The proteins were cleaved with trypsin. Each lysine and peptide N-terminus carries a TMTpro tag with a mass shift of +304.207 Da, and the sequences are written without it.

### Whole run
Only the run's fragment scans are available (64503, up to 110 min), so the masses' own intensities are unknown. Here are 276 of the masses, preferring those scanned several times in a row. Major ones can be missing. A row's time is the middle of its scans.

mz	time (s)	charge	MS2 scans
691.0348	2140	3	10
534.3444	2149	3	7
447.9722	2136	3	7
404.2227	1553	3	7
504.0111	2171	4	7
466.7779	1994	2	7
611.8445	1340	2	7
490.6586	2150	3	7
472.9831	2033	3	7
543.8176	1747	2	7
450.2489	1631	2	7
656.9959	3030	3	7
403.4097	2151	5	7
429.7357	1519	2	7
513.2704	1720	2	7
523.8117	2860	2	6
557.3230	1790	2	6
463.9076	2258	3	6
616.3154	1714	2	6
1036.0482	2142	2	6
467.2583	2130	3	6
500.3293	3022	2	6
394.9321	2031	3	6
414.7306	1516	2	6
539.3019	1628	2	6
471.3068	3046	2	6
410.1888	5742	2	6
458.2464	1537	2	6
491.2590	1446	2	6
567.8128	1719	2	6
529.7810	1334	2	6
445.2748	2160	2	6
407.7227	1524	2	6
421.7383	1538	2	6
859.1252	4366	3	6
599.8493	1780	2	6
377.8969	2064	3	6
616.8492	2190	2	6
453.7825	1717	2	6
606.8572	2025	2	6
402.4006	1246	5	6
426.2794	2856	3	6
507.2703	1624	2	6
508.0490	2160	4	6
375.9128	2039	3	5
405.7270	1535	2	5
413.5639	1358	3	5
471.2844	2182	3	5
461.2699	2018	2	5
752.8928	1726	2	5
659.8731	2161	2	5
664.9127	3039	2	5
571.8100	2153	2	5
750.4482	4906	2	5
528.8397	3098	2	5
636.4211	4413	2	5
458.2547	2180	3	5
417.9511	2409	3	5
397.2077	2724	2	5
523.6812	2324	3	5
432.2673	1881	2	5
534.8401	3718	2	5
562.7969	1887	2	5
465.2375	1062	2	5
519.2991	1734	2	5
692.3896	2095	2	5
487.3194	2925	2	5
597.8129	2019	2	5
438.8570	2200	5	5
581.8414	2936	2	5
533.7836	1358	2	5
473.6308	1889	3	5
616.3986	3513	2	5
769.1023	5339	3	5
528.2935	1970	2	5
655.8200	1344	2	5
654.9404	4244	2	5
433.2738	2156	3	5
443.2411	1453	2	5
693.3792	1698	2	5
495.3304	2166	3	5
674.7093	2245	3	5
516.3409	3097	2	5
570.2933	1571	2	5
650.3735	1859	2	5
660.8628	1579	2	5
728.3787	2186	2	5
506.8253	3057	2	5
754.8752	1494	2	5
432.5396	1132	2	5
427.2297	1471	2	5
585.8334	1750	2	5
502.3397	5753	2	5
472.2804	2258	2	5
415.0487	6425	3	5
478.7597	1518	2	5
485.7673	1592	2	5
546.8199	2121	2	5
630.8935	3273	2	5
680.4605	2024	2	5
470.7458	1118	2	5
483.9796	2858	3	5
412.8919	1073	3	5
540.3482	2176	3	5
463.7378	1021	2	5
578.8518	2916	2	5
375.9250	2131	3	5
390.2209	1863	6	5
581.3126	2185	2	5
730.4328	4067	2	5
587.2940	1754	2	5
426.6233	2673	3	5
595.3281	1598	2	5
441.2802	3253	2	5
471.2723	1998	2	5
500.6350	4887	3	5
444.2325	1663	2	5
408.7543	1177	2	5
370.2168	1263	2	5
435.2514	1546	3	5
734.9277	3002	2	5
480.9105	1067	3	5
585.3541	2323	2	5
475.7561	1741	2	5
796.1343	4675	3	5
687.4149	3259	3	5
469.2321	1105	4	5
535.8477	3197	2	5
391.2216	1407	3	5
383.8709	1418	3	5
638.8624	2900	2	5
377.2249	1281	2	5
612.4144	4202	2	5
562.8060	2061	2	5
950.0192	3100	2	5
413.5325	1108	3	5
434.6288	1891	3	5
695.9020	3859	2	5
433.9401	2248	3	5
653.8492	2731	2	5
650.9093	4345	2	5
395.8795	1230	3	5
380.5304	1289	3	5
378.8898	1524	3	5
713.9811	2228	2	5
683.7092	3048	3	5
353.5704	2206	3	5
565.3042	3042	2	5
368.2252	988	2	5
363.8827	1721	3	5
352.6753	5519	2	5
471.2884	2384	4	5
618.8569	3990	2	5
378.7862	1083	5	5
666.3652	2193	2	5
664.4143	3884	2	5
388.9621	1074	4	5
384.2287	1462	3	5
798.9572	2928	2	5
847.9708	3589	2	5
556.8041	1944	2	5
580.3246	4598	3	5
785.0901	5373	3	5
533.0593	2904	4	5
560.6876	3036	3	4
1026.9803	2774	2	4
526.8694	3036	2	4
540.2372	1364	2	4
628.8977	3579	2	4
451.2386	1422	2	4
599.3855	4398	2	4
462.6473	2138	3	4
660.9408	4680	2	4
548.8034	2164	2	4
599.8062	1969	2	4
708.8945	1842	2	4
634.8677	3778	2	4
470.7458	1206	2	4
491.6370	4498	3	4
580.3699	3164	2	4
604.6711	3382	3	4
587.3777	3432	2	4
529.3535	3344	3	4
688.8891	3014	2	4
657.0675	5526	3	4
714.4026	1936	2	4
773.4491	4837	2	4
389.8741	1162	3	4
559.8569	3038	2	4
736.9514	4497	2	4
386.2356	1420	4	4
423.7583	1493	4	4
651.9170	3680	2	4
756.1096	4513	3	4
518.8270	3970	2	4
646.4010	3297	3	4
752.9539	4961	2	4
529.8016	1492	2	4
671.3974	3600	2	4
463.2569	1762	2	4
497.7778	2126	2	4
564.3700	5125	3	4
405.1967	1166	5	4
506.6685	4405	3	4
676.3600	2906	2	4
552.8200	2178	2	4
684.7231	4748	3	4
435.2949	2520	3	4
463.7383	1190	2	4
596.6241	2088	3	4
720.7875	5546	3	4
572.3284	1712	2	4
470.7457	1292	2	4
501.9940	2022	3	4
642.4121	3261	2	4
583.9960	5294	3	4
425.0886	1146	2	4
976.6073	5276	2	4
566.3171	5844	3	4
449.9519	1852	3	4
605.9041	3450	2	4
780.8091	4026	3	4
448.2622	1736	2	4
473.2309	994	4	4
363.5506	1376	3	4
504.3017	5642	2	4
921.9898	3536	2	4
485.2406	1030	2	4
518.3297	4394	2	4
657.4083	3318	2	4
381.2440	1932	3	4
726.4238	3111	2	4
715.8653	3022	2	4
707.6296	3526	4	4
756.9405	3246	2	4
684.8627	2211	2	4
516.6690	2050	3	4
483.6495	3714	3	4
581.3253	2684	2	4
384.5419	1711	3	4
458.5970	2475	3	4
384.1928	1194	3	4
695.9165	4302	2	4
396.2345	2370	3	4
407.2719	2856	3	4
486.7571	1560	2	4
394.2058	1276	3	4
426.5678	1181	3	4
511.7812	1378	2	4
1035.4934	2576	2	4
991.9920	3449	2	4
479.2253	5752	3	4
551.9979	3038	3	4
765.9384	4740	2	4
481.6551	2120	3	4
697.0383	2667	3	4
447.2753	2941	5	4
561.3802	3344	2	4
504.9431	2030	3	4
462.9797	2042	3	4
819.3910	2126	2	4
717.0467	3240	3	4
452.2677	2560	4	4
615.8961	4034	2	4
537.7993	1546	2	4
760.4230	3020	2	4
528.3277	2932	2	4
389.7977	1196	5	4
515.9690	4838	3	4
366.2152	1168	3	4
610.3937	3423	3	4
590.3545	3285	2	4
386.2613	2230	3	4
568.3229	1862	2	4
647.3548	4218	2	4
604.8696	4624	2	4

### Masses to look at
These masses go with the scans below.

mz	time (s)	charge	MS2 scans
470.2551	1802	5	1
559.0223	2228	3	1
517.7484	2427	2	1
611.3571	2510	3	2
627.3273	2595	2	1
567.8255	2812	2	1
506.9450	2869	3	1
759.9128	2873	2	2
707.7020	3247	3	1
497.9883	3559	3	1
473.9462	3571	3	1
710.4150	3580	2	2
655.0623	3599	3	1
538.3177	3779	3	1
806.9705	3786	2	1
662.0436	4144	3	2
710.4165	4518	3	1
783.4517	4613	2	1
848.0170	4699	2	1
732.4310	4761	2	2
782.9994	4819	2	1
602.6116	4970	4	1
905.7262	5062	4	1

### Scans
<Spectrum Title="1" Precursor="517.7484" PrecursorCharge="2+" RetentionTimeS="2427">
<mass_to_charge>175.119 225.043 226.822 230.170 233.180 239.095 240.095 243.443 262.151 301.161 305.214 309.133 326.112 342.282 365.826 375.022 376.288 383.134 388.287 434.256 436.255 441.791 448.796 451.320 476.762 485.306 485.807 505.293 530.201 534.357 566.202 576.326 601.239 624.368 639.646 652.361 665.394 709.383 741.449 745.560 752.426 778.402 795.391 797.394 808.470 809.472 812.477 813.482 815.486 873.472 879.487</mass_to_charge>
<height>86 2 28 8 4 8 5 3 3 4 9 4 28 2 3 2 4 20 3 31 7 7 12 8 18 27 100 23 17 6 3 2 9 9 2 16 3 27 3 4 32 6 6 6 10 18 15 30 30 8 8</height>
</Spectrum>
Identified fragments: no ion series assigned
Peptide matches: unassigned

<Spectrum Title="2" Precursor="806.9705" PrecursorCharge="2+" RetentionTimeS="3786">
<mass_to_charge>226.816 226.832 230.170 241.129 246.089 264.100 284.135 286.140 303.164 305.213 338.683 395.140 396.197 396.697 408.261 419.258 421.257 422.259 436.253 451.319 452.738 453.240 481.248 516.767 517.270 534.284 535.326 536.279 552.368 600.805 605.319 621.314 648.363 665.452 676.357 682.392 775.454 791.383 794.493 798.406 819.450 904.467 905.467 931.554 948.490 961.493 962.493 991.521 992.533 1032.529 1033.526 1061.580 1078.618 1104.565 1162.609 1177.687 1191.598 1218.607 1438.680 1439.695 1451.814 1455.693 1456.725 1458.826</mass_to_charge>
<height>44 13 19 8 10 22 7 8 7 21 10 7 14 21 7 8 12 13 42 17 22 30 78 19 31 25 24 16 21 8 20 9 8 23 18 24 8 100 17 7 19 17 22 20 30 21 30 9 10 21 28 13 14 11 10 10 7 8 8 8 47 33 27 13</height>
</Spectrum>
Identified fragments: tag ion 305.213, a1 408.261, b1 436.253, y1 451.319, b2 535.326, y2 552.368, y3 665.452, b3 682.392, y4 794.493, b4 819.450, y5 931.554, b5 948.490, b6 1061.580, y6 1078.618, b7 1162.609, y7 1177.687
Peptide matches:
1. MVFHEITK	99%
Probable second peptide in the scan: SNDVIQDDVFR, charge 2, m/z 806.42; its peaks: y3 421.257, y4 536.279, b3 621.314, y8 991.521

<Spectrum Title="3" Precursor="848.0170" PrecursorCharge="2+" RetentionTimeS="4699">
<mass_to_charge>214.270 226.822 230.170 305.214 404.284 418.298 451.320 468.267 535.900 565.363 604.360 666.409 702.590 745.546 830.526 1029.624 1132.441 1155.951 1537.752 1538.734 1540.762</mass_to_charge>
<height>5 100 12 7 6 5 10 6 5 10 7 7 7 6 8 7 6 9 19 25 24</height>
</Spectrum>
Identified fragments: tag ion 305.214, b1 404.284, y1 451.320, y3 565.363, b3 604.360, y4 666.409, b5 830.526, b7 1029.624
Peptide matches:
1. VEALLQATGGK	99%

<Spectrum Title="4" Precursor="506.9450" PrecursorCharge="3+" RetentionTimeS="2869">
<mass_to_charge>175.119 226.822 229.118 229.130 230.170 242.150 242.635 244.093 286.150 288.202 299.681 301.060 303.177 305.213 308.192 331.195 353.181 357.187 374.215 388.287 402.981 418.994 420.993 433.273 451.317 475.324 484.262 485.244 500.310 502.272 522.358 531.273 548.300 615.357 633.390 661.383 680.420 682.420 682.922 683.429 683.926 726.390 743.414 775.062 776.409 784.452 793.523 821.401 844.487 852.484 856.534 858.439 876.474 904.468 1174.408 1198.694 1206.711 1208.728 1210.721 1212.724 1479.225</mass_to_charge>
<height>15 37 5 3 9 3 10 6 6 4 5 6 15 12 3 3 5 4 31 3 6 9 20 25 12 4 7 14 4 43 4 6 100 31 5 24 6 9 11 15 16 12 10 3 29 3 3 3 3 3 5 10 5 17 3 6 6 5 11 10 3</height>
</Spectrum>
Identified fragments: y1 175.119, internal-DL 229.118, y2-NH3 229.130, internal-QL 242.150, internal-DQ 244.093, y3-NH3 286.150, y3 303.177, tag ion 305.213, y4-NH3 357.187, y4 374.215, b1 433.273, y5-NH3 485.244, y5 502.272, b2-NH3 531.273, b2 548.300, y6 615.357, a3 633.390, b3 661.383, y7-NH3 726.390, y7 743.414, b4 776.409, y8 858.439, a5 876.474, b5 904.468
Peptide matches:
1. QDLDQLQAGAR	99%

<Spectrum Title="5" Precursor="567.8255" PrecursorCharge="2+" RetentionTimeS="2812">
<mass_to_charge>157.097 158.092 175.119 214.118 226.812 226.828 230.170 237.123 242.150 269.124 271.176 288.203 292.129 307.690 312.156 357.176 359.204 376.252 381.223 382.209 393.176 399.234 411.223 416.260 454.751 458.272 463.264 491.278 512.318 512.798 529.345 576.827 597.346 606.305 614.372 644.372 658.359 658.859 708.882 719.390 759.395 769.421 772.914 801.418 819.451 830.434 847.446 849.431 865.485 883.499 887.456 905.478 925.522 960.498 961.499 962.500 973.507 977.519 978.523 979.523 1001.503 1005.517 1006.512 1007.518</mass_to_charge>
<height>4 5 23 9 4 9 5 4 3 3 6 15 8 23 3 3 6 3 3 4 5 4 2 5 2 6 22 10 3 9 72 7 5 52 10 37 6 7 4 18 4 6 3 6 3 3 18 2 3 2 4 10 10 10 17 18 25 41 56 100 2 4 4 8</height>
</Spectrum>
Identified fragments: y1-NH3 158.092, y1 175.119, y2-NH3 271.176, y2 288.203, internal-DIQ 357.176, b1 376.252, y3-NH3 399.234, y3 416.260, b2 491.278, y4-NH3 512.318, y4 529.345, b3 606.305, y5 644.372, b4 719.390, y6 759.395, a5 819.451, b5 847.446
Peptide matches:
1. ADDIQIR	99%

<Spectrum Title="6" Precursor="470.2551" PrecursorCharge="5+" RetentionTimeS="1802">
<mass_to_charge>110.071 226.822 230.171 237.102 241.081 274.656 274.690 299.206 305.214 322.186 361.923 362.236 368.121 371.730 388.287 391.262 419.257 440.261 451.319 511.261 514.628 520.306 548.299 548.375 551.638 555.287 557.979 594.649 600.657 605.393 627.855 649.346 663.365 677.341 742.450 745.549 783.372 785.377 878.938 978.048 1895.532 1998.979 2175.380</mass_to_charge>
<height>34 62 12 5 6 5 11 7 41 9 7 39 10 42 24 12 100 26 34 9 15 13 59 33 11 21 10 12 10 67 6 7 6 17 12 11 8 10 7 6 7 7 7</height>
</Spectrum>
Identified fragments: H immonium 110.071, y2++ 274.690, tag ion 305.214, b1 362.236, internal-DDH 368.121, y4++ 371.730, a2 391.262, b2 419.257, y5++ 440.261, y1 451.319, y8+++ 514.628, a3 520.306, b3 548.299, y2 548.375, y7++ 555.287, y10+++ 600.657, y3 605.393, a4 649.346, internal-KDD 663.365, b4 677.341, y4 742.450
Peptide matches:
1. GGEEEKDDHHGPK	99%

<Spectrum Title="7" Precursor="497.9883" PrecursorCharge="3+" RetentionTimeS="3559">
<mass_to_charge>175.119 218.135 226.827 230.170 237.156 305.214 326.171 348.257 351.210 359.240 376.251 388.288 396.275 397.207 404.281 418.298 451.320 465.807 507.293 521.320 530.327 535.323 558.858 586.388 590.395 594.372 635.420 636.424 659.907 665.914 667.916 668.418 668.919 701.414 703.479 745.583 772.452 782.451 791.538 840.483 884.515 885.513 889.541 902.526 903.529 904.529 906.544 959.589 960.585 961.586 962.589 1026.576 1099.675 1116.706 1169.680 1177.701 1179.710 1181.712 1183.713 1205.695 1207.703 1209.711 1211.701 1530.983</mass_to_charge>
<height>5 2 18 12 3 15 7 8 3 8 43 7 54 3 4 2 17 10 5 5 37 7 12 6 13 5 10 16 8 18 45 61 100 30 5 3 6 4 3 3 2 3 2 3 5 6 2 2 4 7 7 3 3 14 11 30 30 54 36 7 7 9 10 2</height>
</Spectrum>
Identified fragments: tag ion 305.214, internal-PLD 326.171, a1 348.257, b1 376.251, y4++ 396.275, internal-PLDA 397.207, y1 451.320, b7++ 521.320, y7++ 558.858, b3 586.388, y2-NH3 590.395, b4 701.414, y3-NH3 703.479, b5 772.452, y4 791.538, y5-NH3 889.541, y7-NH3 1099.675, y7 1116.706
Peptide matches:
1. APLDALRK	98%

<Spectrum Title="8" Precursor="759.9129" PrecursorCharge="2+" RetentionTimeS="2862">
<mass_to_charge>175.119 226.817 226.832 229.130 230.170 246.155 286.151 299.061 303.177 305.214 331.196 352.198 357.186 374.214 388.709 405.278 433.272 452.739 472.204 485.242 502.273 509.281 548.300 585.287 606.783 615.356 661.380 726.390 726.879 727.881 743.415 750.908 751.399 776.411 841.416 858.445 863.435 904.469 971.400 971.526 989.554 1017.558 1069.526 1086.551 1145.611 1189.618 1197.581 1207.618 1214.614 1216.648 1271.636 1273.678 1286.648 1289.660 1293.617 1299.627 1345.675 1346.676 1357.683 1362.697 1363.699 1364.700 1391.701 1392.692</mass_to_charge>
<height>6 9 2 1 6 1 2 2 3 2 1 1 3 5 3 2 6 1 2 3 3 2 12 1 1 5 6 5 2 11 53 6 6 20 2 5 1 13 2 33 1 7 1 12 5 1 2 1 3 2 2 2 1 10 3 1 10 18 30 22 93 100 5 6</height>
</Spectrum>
Same neutral mass as scan 4, at another charge and at about the same time. Shared peaks include that scan's b5, y1, y3, y4, y5, y6, y7 and y8.
Identified fragments: y1 175.119, y2-NH3 229.130, y2 246.155, y3-NH3 286.151, y3 303.177, tag ion 305.214, y4-NH3 357.186, y4 374.214, a1 405.278, b1 433.272, internal-DLDQ 472.204, y5-NH3 485.242, y5 502.273, b2 548.300, y6 615.356, b3 661.380, y7-NH3 726.390, y7 743.415, precursor-H2O++ 750.908, precursor-NH3++ 751.399, b4 776.411, y8-NH3 841.416, y8 858.445, b5 904.469, y9 971.526, a6 989.554, b6 1017.558, y10-NH3 1069.526, y10 1086.551, b7 1145.611, b8 1216.648, b9 1273.678
Peptide matches:
1. QDLDQLQAGAR	99%

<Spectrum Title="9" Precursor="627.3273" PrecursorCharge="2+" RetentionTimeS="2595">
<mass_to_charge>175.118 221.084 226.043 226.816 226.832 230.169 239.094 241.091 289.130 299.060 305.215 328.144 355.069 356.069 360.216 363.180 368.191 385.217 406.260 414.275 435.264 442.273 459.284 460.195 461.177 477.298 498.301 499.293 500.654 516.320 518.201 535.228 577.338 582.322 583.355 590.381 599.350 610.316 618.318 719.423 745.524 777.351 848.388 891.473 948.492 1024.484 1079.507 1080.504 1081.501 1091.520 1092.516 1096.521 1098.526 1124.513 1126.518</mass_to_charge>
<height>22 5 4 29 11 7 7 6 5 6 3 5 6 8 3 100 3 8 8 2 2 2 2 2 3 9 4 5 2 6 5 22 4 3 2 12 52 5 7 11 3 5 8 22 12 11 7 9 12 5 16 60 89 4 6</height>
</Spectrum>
Identified fragments: y1 175.118, y2-NH3 289.130, tag ion 305.215, y3 363.180, b1 406.260, b2-H2O 459.284, y4-H2O 460.195, y4-NH3 461.177, b2 477.298, y5-NH3 518.201, y5 535.228, b3 590.381, precursor-H2O++ 618.318, b4 719.423, y7 777.351, y8 848.388, b6 891.473, b7 948.492
Peptide matches:
1. TALEGDGMR	99%

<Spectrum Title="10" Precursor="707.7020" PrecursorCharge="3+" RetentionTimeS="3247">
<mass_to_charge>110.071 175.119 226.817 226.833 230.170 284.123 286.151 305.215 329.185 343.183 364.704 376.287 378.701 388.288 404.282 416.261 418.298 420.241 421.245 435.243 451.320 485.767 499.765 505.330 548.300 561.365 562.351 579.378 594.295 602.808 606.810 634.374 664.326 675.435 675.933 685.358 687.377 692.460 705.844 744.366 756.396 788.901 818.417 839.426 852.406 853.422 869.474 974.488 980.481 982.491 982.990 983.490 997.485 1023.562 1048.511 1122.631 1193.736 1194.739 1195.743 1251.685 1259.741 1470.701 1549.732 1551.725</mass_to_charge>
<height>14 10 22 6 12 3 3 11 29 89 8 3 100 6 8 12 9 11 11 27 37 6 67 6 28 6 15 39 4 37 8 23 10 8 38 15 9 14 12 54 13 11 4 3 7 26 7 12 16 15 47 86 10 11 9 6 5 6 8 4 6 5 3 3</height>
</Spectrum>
Identified fragments: y1 175.119, y2-NH3 286.151, tag ion 305.215, y3 416.261, b1 418.298, b2 505.330, y10-NH3++ 594.295, y10++ 602.808, b3 634.374, y6 687.377, y13++ 744.366, b12++ 788.901, y7 818.417, y15++ 852.406, b13++ 853.422, y9 1048.511, y13-NH3 1470.701
Peptide matches:
1. LSEPADRETMAAELQR	99%
Probable second peptide in the scan: DAGHAIEVDDTIQK, charge 3, m/z 707.39; its peaks: y1 451.320, b3 548.300, y2 579.378, b4 685.358, y3 692.460, b5 756.396, b6 869.474, y6 1023.562, y7 1122.631

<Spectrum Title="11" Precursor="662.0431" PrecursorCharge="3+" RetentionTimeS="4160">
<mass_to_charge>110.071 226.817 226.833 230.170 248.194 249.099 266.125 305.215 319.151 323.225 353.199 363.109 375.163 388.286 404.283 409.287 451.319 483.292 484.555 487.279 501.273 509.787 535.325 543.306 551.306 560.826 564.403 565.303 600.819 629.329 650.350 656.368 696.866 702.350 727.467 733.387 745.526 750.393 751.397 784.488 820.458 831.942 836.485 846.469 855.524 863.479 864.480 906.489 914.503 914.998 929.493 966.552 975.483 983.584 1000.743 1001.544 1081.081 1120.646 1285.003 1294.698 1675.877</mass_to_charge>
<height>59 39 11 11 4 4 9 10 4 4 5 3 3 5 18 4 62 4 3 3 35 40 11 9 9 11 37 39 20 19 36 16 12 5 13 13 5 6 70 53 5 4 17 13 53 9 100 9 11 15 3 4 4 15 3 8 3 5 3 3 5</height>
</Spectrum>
Identified fragments: H immonium 110.071, internal-HQ 266.125, tag ion 305.215, b1 404.283, y1 451.319, b6++ 501.273, b2 535.325, y7++ 560.826, y2 564.403, b7++ 565.303, b8++ 600.819, b9++ 629.329, b3 650.350, precursor-NH3+++ 656.368, b10-NH3++ 702.350, y3 727.467, b4-H2O 733.387, b4 751.397, y4 784.488, a5 836.485, b5-H2O 846.469, y5 855.524, b5 864.480, y6-NH3 966.552, y6 983.584, b6 1001.544, y7 1120.646
Peptide matches:
1. VMDTLHQAGYLK	99%

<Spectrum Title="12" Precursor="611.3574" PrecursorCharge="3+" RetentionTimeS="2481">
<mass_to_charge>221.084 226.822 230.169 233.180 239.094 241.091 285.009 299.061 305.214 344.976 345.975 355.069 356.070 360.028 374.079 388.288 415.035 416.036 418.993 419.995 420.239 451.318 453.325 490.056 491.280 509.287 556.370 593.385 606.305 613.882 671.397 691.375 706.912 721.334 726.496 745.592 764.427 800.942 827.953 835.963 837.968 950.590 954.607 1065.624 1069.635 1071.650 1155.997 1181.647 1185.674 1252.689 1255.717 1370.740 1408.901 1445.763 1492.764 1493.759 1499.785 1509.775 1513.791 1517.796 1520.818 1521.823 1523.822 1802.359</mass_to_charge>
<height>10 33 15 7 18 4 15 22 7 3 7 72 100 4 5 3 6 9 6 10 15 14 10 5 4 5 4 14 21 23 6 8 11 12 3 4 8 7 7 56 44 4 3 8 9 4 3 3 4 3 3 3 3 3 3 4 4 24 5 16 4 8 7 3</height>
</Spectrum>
Identified fragments: tag ion 305.214, b1 420.239, y1 451.318, b2 491.280, y4++ 556.370, b3 606.305, y5++ 613.882, y6++ 671.397, b7++ 691.375, y7++ 706.912, b4 721.334
Peptide matches:
1. DAN(deam)DEVKK	99%

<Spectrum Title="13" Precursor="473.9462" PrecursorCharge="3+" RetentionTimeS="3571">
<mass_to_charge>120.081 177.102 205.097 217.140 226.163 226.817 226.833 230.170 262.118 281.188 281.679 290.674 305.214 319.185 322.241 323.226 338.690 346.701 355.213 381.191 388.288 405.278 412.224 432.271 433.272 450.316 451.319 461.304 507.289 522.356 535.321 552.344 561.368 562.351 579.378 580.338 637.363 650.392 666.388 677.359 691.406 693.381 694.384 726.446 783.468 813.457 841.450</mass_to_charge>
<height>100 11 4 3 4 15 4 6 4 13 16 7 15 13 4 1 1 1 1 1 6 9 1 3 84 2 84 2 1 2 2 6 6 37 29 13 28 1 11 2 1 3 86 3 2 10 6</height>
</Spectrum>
Identified fragments: F immonium 120.081, internal-FG-CO 177.102, internal-FG 205.097, y1++ 226.163, internal-FGG 262.118, y2-NH3++ 281.679, tag ion 305.214, y3-NH3++ 355.213, a1 405.278, b1 433.272, y1 451.319, a2 552.344, y2-H2O 561.368, y2-NH3 562.351, y2 579.378, b2 580.338, b3 637.363, a4 666.388, b4-NH3 677.359, b4 694.384, y3 726.446, y4 783.468, a5 813.457, b5 841.450
Peptide matches:
1. QFGGFQK	99%

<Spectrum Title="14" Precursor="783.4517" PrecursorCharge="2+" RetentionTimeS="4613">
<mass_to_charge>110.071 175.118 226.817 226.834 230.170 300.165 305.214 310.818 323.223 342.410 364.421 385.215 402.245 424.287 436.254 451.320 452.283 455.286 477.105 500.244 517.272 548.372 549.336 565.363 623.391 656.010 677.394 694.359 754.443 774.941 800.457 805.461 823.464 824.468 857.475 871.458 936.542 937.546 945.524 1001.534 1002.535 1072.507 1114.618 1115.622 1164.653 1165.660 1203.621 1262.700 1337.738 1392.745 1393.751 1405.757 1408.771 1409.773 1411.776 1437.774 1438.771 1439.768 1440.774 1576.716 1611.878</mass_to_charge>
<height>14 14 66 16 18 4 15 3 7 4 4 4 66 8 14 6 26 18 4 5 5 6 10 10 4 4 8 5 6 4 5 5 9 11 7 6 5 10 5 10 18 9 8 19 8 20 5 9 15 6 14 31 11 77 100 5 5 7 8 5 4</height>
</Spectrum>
Identified fragments: y1 175.118, tag ion 305.214, y3-NH3 385.215, y3 402.245, a1 424.287, b1 452.283, y4-NH3 500.244, y4 517.272, b2 565.363, precursor-NH3++ 774.941, y7 800.457, b6-H2O 805.461, b6 823.464, y8 857.475, b7 936.542, y10 1001.534, y11 1114.618, b9 1164.653
Peptide matches:
1. FIGSGGILDVQR	99%

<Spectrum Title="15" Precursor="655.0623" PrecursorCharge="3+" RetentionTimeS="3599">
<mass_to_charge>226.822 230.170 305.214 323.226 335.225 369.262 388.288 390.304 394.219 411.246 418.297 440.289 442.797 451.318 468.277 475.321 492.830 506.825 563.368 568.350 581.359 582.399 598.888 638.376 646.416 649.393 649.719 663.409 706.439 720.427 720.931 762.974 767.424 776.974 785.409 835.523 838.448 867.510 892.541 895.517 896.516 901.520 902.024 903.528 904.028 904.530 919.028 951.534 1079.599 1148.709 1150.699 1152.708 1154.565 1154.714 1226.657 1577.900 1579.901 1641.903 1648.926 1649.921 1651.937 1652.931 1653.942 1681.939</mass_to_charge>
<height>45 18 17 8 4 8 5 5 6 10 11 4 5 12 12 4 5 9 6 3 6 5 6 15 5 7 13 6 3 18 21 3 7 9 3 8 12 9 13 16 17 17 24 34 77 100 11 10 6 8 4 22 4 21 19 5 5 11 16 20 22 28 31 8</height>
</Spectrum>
Identified fragments: tag ion 305.214, b1++ 369.262, y3-NH3 394.219, y3 411.246, b2++ 442.797, b3++ 506.825, b4++ 563.368, b5++ 598.888, y5 638.376, precursor-NH3+++ 649.393, b6++ 663.409, b7++ 720.427, b7++ isotope 720.931, y6 767.424, b8++ 776.974, y7 838.448, y8 951.534, y9 1079.599, y10 1226.657
Peptide matches:
1. KFQLAENIHVR	99%

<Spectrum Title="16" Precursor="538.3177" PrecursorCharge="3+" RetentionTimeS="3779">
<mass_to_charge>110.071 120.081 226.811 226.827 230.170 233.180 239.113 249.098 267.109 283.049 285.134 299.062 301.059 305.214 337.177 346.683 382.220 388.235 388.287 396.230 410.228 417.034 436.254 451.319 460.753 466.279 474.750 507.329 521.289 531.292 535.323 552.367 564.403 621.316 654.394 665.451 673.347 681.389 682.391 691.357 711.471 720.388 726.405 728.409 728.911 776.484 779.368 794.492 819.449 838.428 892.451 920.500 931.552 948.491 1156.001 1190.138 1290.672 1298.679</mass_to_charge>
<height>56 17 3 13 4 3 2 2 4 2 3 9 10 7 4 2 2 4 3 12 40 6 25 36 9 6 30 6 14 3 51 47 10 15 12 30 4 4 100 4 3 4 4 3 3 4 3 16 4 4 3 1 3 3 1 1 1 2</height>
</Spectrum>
The same neutral mass as scan 2, in a different charge state and at about the same time. Shared peaks include that scan's b3, b4, b5, y1, y2, y3, y4 and y5.
Identified fragments: H immonium 110.071, F immonium 120.081, internal-HE-CO 239.113, internal-HE-H2O 249.098, internal-HE 267.109, internal-FH 285.134, tag ion 305.214, b4++ 410.228, b1 436.254, y1 451.319, y5++ 466.279, b5++ 474.750, a2 507.329, b6++ 531.292, b2 535.323, y2 552.367, a3 654.394, y3 665.451, b3 682.391, y4-H2O 776.484, y4 794.492, b4 819.449, a5 920.500, y5 931.552, b5 948.491
Peptide matches:
1. MVFHEITK	99%

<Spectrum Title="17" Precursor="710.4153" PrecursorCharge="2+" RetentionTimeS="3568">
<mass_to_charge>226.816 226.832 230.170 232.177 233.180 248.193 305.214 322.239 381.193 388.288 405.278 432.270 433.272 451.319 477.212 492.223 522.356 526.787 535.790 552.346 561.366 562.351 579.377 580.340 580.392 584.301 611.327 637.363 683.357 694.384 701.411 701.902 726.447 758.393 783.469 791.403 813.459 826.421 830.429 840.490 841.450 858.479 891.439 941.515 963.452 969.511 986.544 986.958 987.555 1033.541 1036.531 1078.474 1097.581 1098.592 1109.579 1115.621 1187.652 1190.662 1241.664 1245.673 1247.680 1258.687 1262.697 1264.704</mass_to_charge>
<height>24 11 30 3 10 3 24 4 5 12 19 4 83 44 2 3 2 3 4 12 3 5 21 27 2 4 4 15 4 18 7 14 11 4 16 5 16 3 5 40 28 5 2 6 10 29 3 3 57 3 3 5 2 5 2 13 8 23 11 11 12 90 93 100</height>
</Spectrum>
The same neutral mass as scan 13, at another charge and at about the same time. Shared peaks include scan 13's b2, b3, b4, b5, y1, y2, y3 and y4.
Identified fragments: tag ion 305.214, a1 405.278, b1 433.272, y1 451.319, a2 552.346, y2-H2O 561.366, y2-NH3 562.351, y2 579.377, b2 580.340, b3 637.363, b4 694.384, precursor-H2O++ 701.411, precursor-NH3++ 701.902, y3 726.447, y4 783.469, a5 813.459, y5 840.490, b5 841.450, a6 941.515, b6 969.511, y6 987.555
Peptide matches:
1. QFGGFQK	99%

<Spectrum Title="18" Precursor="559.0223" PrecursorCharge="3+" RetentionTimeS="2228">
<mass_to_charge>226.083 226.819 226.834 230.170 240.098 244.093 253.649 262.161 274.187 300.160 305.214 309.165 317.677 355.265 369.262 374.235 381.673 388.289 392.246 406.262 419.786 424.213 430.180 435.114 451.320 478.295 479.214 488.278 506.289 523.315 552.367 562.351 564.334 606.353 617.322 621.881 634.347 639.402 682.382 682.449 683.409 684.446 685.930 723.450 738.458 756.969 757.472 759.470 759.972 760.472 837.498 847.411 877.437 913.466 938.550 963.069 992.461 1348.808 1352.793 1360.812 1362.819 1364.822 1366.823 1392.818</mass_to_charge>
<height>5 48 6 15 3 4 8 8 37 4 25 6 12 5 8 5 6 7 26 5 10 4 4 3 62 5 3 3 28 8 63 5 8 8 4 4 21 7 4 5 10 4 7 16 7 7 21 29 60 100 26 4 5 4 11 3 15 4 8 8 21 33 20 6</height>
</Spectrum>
Identified fragments: tag ion 305.214, b1++ 369.262, b2++ 419.786, y1 451.320, y2 552.367, b5++ 562.351, y3 639.402, y5 837.498, y6 938.550
Peptide matches:
1. KTPTSTK	70%
Probable second peptide in the scan: SNQQDDMTK, charge 3, m/z 558.96; its peaks: b2 506.289, b3 634.347, y3 683.409, b5 877.437, y5 913.466, b6 992.461

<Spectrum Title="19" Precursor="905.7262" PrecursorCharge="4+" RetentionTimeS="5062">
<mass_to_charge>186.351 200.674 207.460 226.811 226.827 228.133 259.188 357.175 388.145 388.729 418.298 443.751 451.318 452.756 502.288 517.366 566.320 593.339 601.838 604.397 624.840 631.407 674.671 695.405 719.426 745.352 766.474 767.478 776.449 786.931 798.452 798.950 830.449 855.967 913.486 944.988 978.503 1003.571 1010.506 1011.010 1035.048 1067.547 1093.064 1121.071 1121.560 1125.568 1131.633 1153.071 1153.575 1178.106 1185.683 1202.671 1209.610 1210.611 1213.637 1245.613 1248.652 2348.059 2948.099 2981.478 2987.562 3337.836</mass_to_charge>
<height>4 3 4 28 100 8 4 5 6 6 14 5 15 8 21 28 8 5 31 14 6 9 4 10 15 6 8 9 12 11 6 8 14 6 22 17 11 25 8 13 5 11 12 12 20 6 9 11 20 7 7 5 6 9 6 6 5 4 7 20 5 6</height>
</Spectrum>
Identified fragments: internal-ALGD 357.175, internal-SDGQ 388.145, b1 418.298, y1 451.318, b2 517.366, b3 604.397, y7++ 624.840, y3-CH4SO 631.407, y3 695.405, b4 719.426, b5 776.449, y10++ 786.931, y11-CH4SO++ 798.452, y11-CH4SO++ isotope 798.950, y11++ 830.449, y14++ 944.988, y15-CH4SO++ 978.503, b7 1003.571, y15++ 1010.506, y15++ isotope 1011.010, y18-CH4SO++ 1121.071, b8 1131.633, y18++ 1153.071, y18++ isotope 1153.575, b9 1202.671, y19++ 1209.610
Peptide matches:
1. IVSDGQVQALGDLMGGDSPLNPYRHPM(ox)K	99%

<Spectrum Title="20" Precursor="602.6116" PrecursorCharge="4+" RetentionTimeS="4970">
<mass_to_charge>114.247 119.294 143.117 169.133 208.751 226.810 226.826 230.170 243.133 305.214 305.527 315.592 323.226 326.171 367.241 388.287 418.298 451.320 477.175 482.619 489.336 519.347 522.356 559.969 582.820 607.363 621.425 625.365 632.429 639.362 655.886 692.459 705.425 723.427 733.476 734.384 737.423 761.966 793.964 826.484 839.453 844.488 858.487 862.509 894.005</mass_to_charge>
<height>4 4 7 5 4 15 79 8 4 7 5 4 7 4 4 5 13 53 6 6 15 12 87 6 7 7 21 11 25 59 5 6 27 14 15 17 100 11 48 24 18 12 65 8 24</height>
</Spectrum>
Identified fragments: internal-LE 243.133, tag ion 305.214, b1 418.298, y1 451.320, y2 522.356, b7++ 582.820, y3 621.425, b8++ 639.362, y4 692.459, b10++ 737.423, b11++ 793.964, b12++ 858.487, b13++ 894.005
Peptide matches:
1. ISNIREM(ox)LPVLEAVAK	99%

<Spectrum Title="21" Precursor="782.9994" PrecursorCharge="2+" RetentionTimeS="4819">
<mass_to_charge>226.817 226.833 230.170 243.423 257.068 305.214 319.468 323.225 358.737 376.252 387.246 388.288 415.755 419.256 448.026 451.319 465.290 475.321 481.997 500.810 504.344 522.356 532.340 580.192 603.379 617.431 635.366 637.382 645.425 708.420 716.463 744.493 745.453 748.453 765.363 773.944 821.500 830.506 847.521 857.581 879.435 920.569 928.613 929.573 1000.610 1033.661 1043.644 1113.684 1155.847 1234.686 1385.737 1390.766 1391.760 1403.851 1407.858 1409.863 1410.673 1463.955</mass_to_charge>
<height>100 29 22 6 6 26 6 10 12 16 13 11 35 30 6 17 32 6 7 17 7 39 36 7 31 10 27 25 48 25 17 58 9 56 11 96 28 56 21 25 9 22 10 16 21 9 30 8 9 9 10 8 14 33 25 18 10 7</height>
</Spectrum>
Identified fragments: tag ion 305.214, b1 419.256, y1 451.319, a2 504.344, y2 522.356, b2 532.340, a3 617.431, y3 637.382, b3 645.425, y4 708.420, b4 744.493, y5 821.500, b5 857.581, y6 920.569, b6 928.613, y7 1033.661, b7 1043.644
Peptide matches:
1. NLLVLADAK	99%

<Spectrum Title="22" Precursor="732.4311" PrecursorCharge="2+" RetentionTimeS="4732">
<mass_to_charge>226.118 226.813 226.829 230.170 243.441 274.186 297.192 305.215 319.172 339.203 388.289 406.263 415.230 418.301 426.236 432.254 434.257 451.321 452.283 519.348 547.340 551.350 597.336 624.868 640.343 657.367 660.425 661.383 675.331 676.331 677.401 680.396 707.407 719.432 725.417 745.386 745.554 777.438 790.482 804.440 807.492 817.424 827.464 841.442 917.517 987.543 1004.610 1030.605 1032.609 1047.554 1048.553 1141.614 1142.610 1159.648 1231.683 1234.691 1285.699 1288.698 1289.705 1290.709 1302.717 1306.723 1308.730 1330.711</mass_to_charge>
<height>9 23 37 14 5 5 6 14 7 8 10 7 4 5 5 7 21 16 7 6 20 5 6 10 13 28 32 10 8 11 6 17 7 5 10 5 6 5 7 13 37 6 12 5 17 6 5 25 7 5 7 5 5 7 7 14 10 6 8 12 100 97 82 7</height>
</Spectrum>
Identified fragments: tag ion 305.215, y3 319.172, internal-PQL 339.203, a1 406.263, y4-NH3 415.230, internal-PQLS 426.236, y4 432.254, b1 434.257, a2 519.348, b2 547.340, y6-NH3 640.343, y6 657.367, b3 660.425, y7 804.440, b4 807.492, y8 917.517, a6 1004.610, y9 1030.605, b6 1032.609
Peptide matches:
1. EILFPQLSGR	99%

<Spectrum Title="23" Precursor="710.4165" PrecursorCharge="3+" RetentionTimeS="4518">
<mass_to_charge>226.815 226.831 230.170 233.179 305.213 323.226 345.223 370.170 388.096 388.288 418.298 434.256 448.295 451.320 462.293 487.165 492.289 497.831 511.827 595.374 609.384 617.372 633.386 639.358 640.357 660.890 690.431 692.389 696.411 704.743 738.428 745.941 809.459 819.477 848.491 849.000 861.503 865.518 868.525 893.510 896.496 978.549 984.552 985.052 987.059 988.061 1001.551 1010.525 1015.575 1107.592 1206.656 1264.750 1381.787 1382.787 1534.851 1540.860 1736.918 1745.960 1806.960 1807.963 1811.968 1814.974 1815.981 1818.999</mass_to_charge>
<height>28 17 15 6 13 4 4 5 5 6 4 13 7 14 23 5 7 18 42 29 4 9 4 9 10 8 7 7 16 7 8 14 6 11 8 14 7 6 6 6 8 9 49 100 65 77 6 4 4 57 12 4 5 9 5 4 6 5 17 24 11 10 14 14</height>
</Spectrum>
Identified fragments: tag ion 305.213, y3 345.223, internal-PNSA 370.170, b1 434.256, b3++ 462.293, y4 492.289, b4++ 511.827, b6++ 617.372, y5 639.358, b7++ 660.890, b8++ 696.411, precursor-NH3+++ 704.743, y6 738.428, b9++ 745.941, y7 809.459, b10++ 819.477, y13++ 848.491, y13++ isotope 849.000, y8 896.496, y10 1107.592, y11 1206.656
Peptide matches:
1. EGKVPNSAVFFLGR	99%

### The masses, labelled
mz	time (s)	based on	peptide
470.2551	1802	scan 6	GGEEEKDDHHGPK
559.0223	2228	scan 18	KTPTSTK (uncertain)
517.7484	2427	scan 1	unassigned
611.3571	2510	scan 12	DAN(deam)DEVKK
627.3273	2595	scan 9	TALEGDGMR
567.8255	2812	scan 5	ADDIQIR
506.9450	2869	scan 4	QDLDQLQAGAR
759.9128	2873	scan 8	QDLDQLQAGAR
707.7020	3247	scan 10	LSEPADRETMAAELQR
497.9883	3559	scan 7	APLDALRK
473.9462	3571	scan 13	QFGGFQK
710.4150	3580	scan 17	QFGGFQK
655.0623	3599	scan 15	KFQLAENIHVR
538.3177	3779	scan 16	MVFHEITK
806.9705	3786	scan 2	MVFHEITK
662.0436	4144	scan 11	VMDTLHQAGYLK
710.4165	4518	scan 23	EGKVPNSAVFFLGR
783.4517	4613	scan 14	FIGSGGILDVQR
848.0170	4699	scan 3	VEALLQATGGK
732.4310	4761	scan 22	EILFPQLSGR
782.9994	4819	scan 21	NLLVLADAK
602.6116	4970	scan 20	ISNIREM(ox)LPVLEAVAK
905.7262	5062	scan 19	IVSDGQVQALGDLMGGDSPLNPYRHPM(ox)K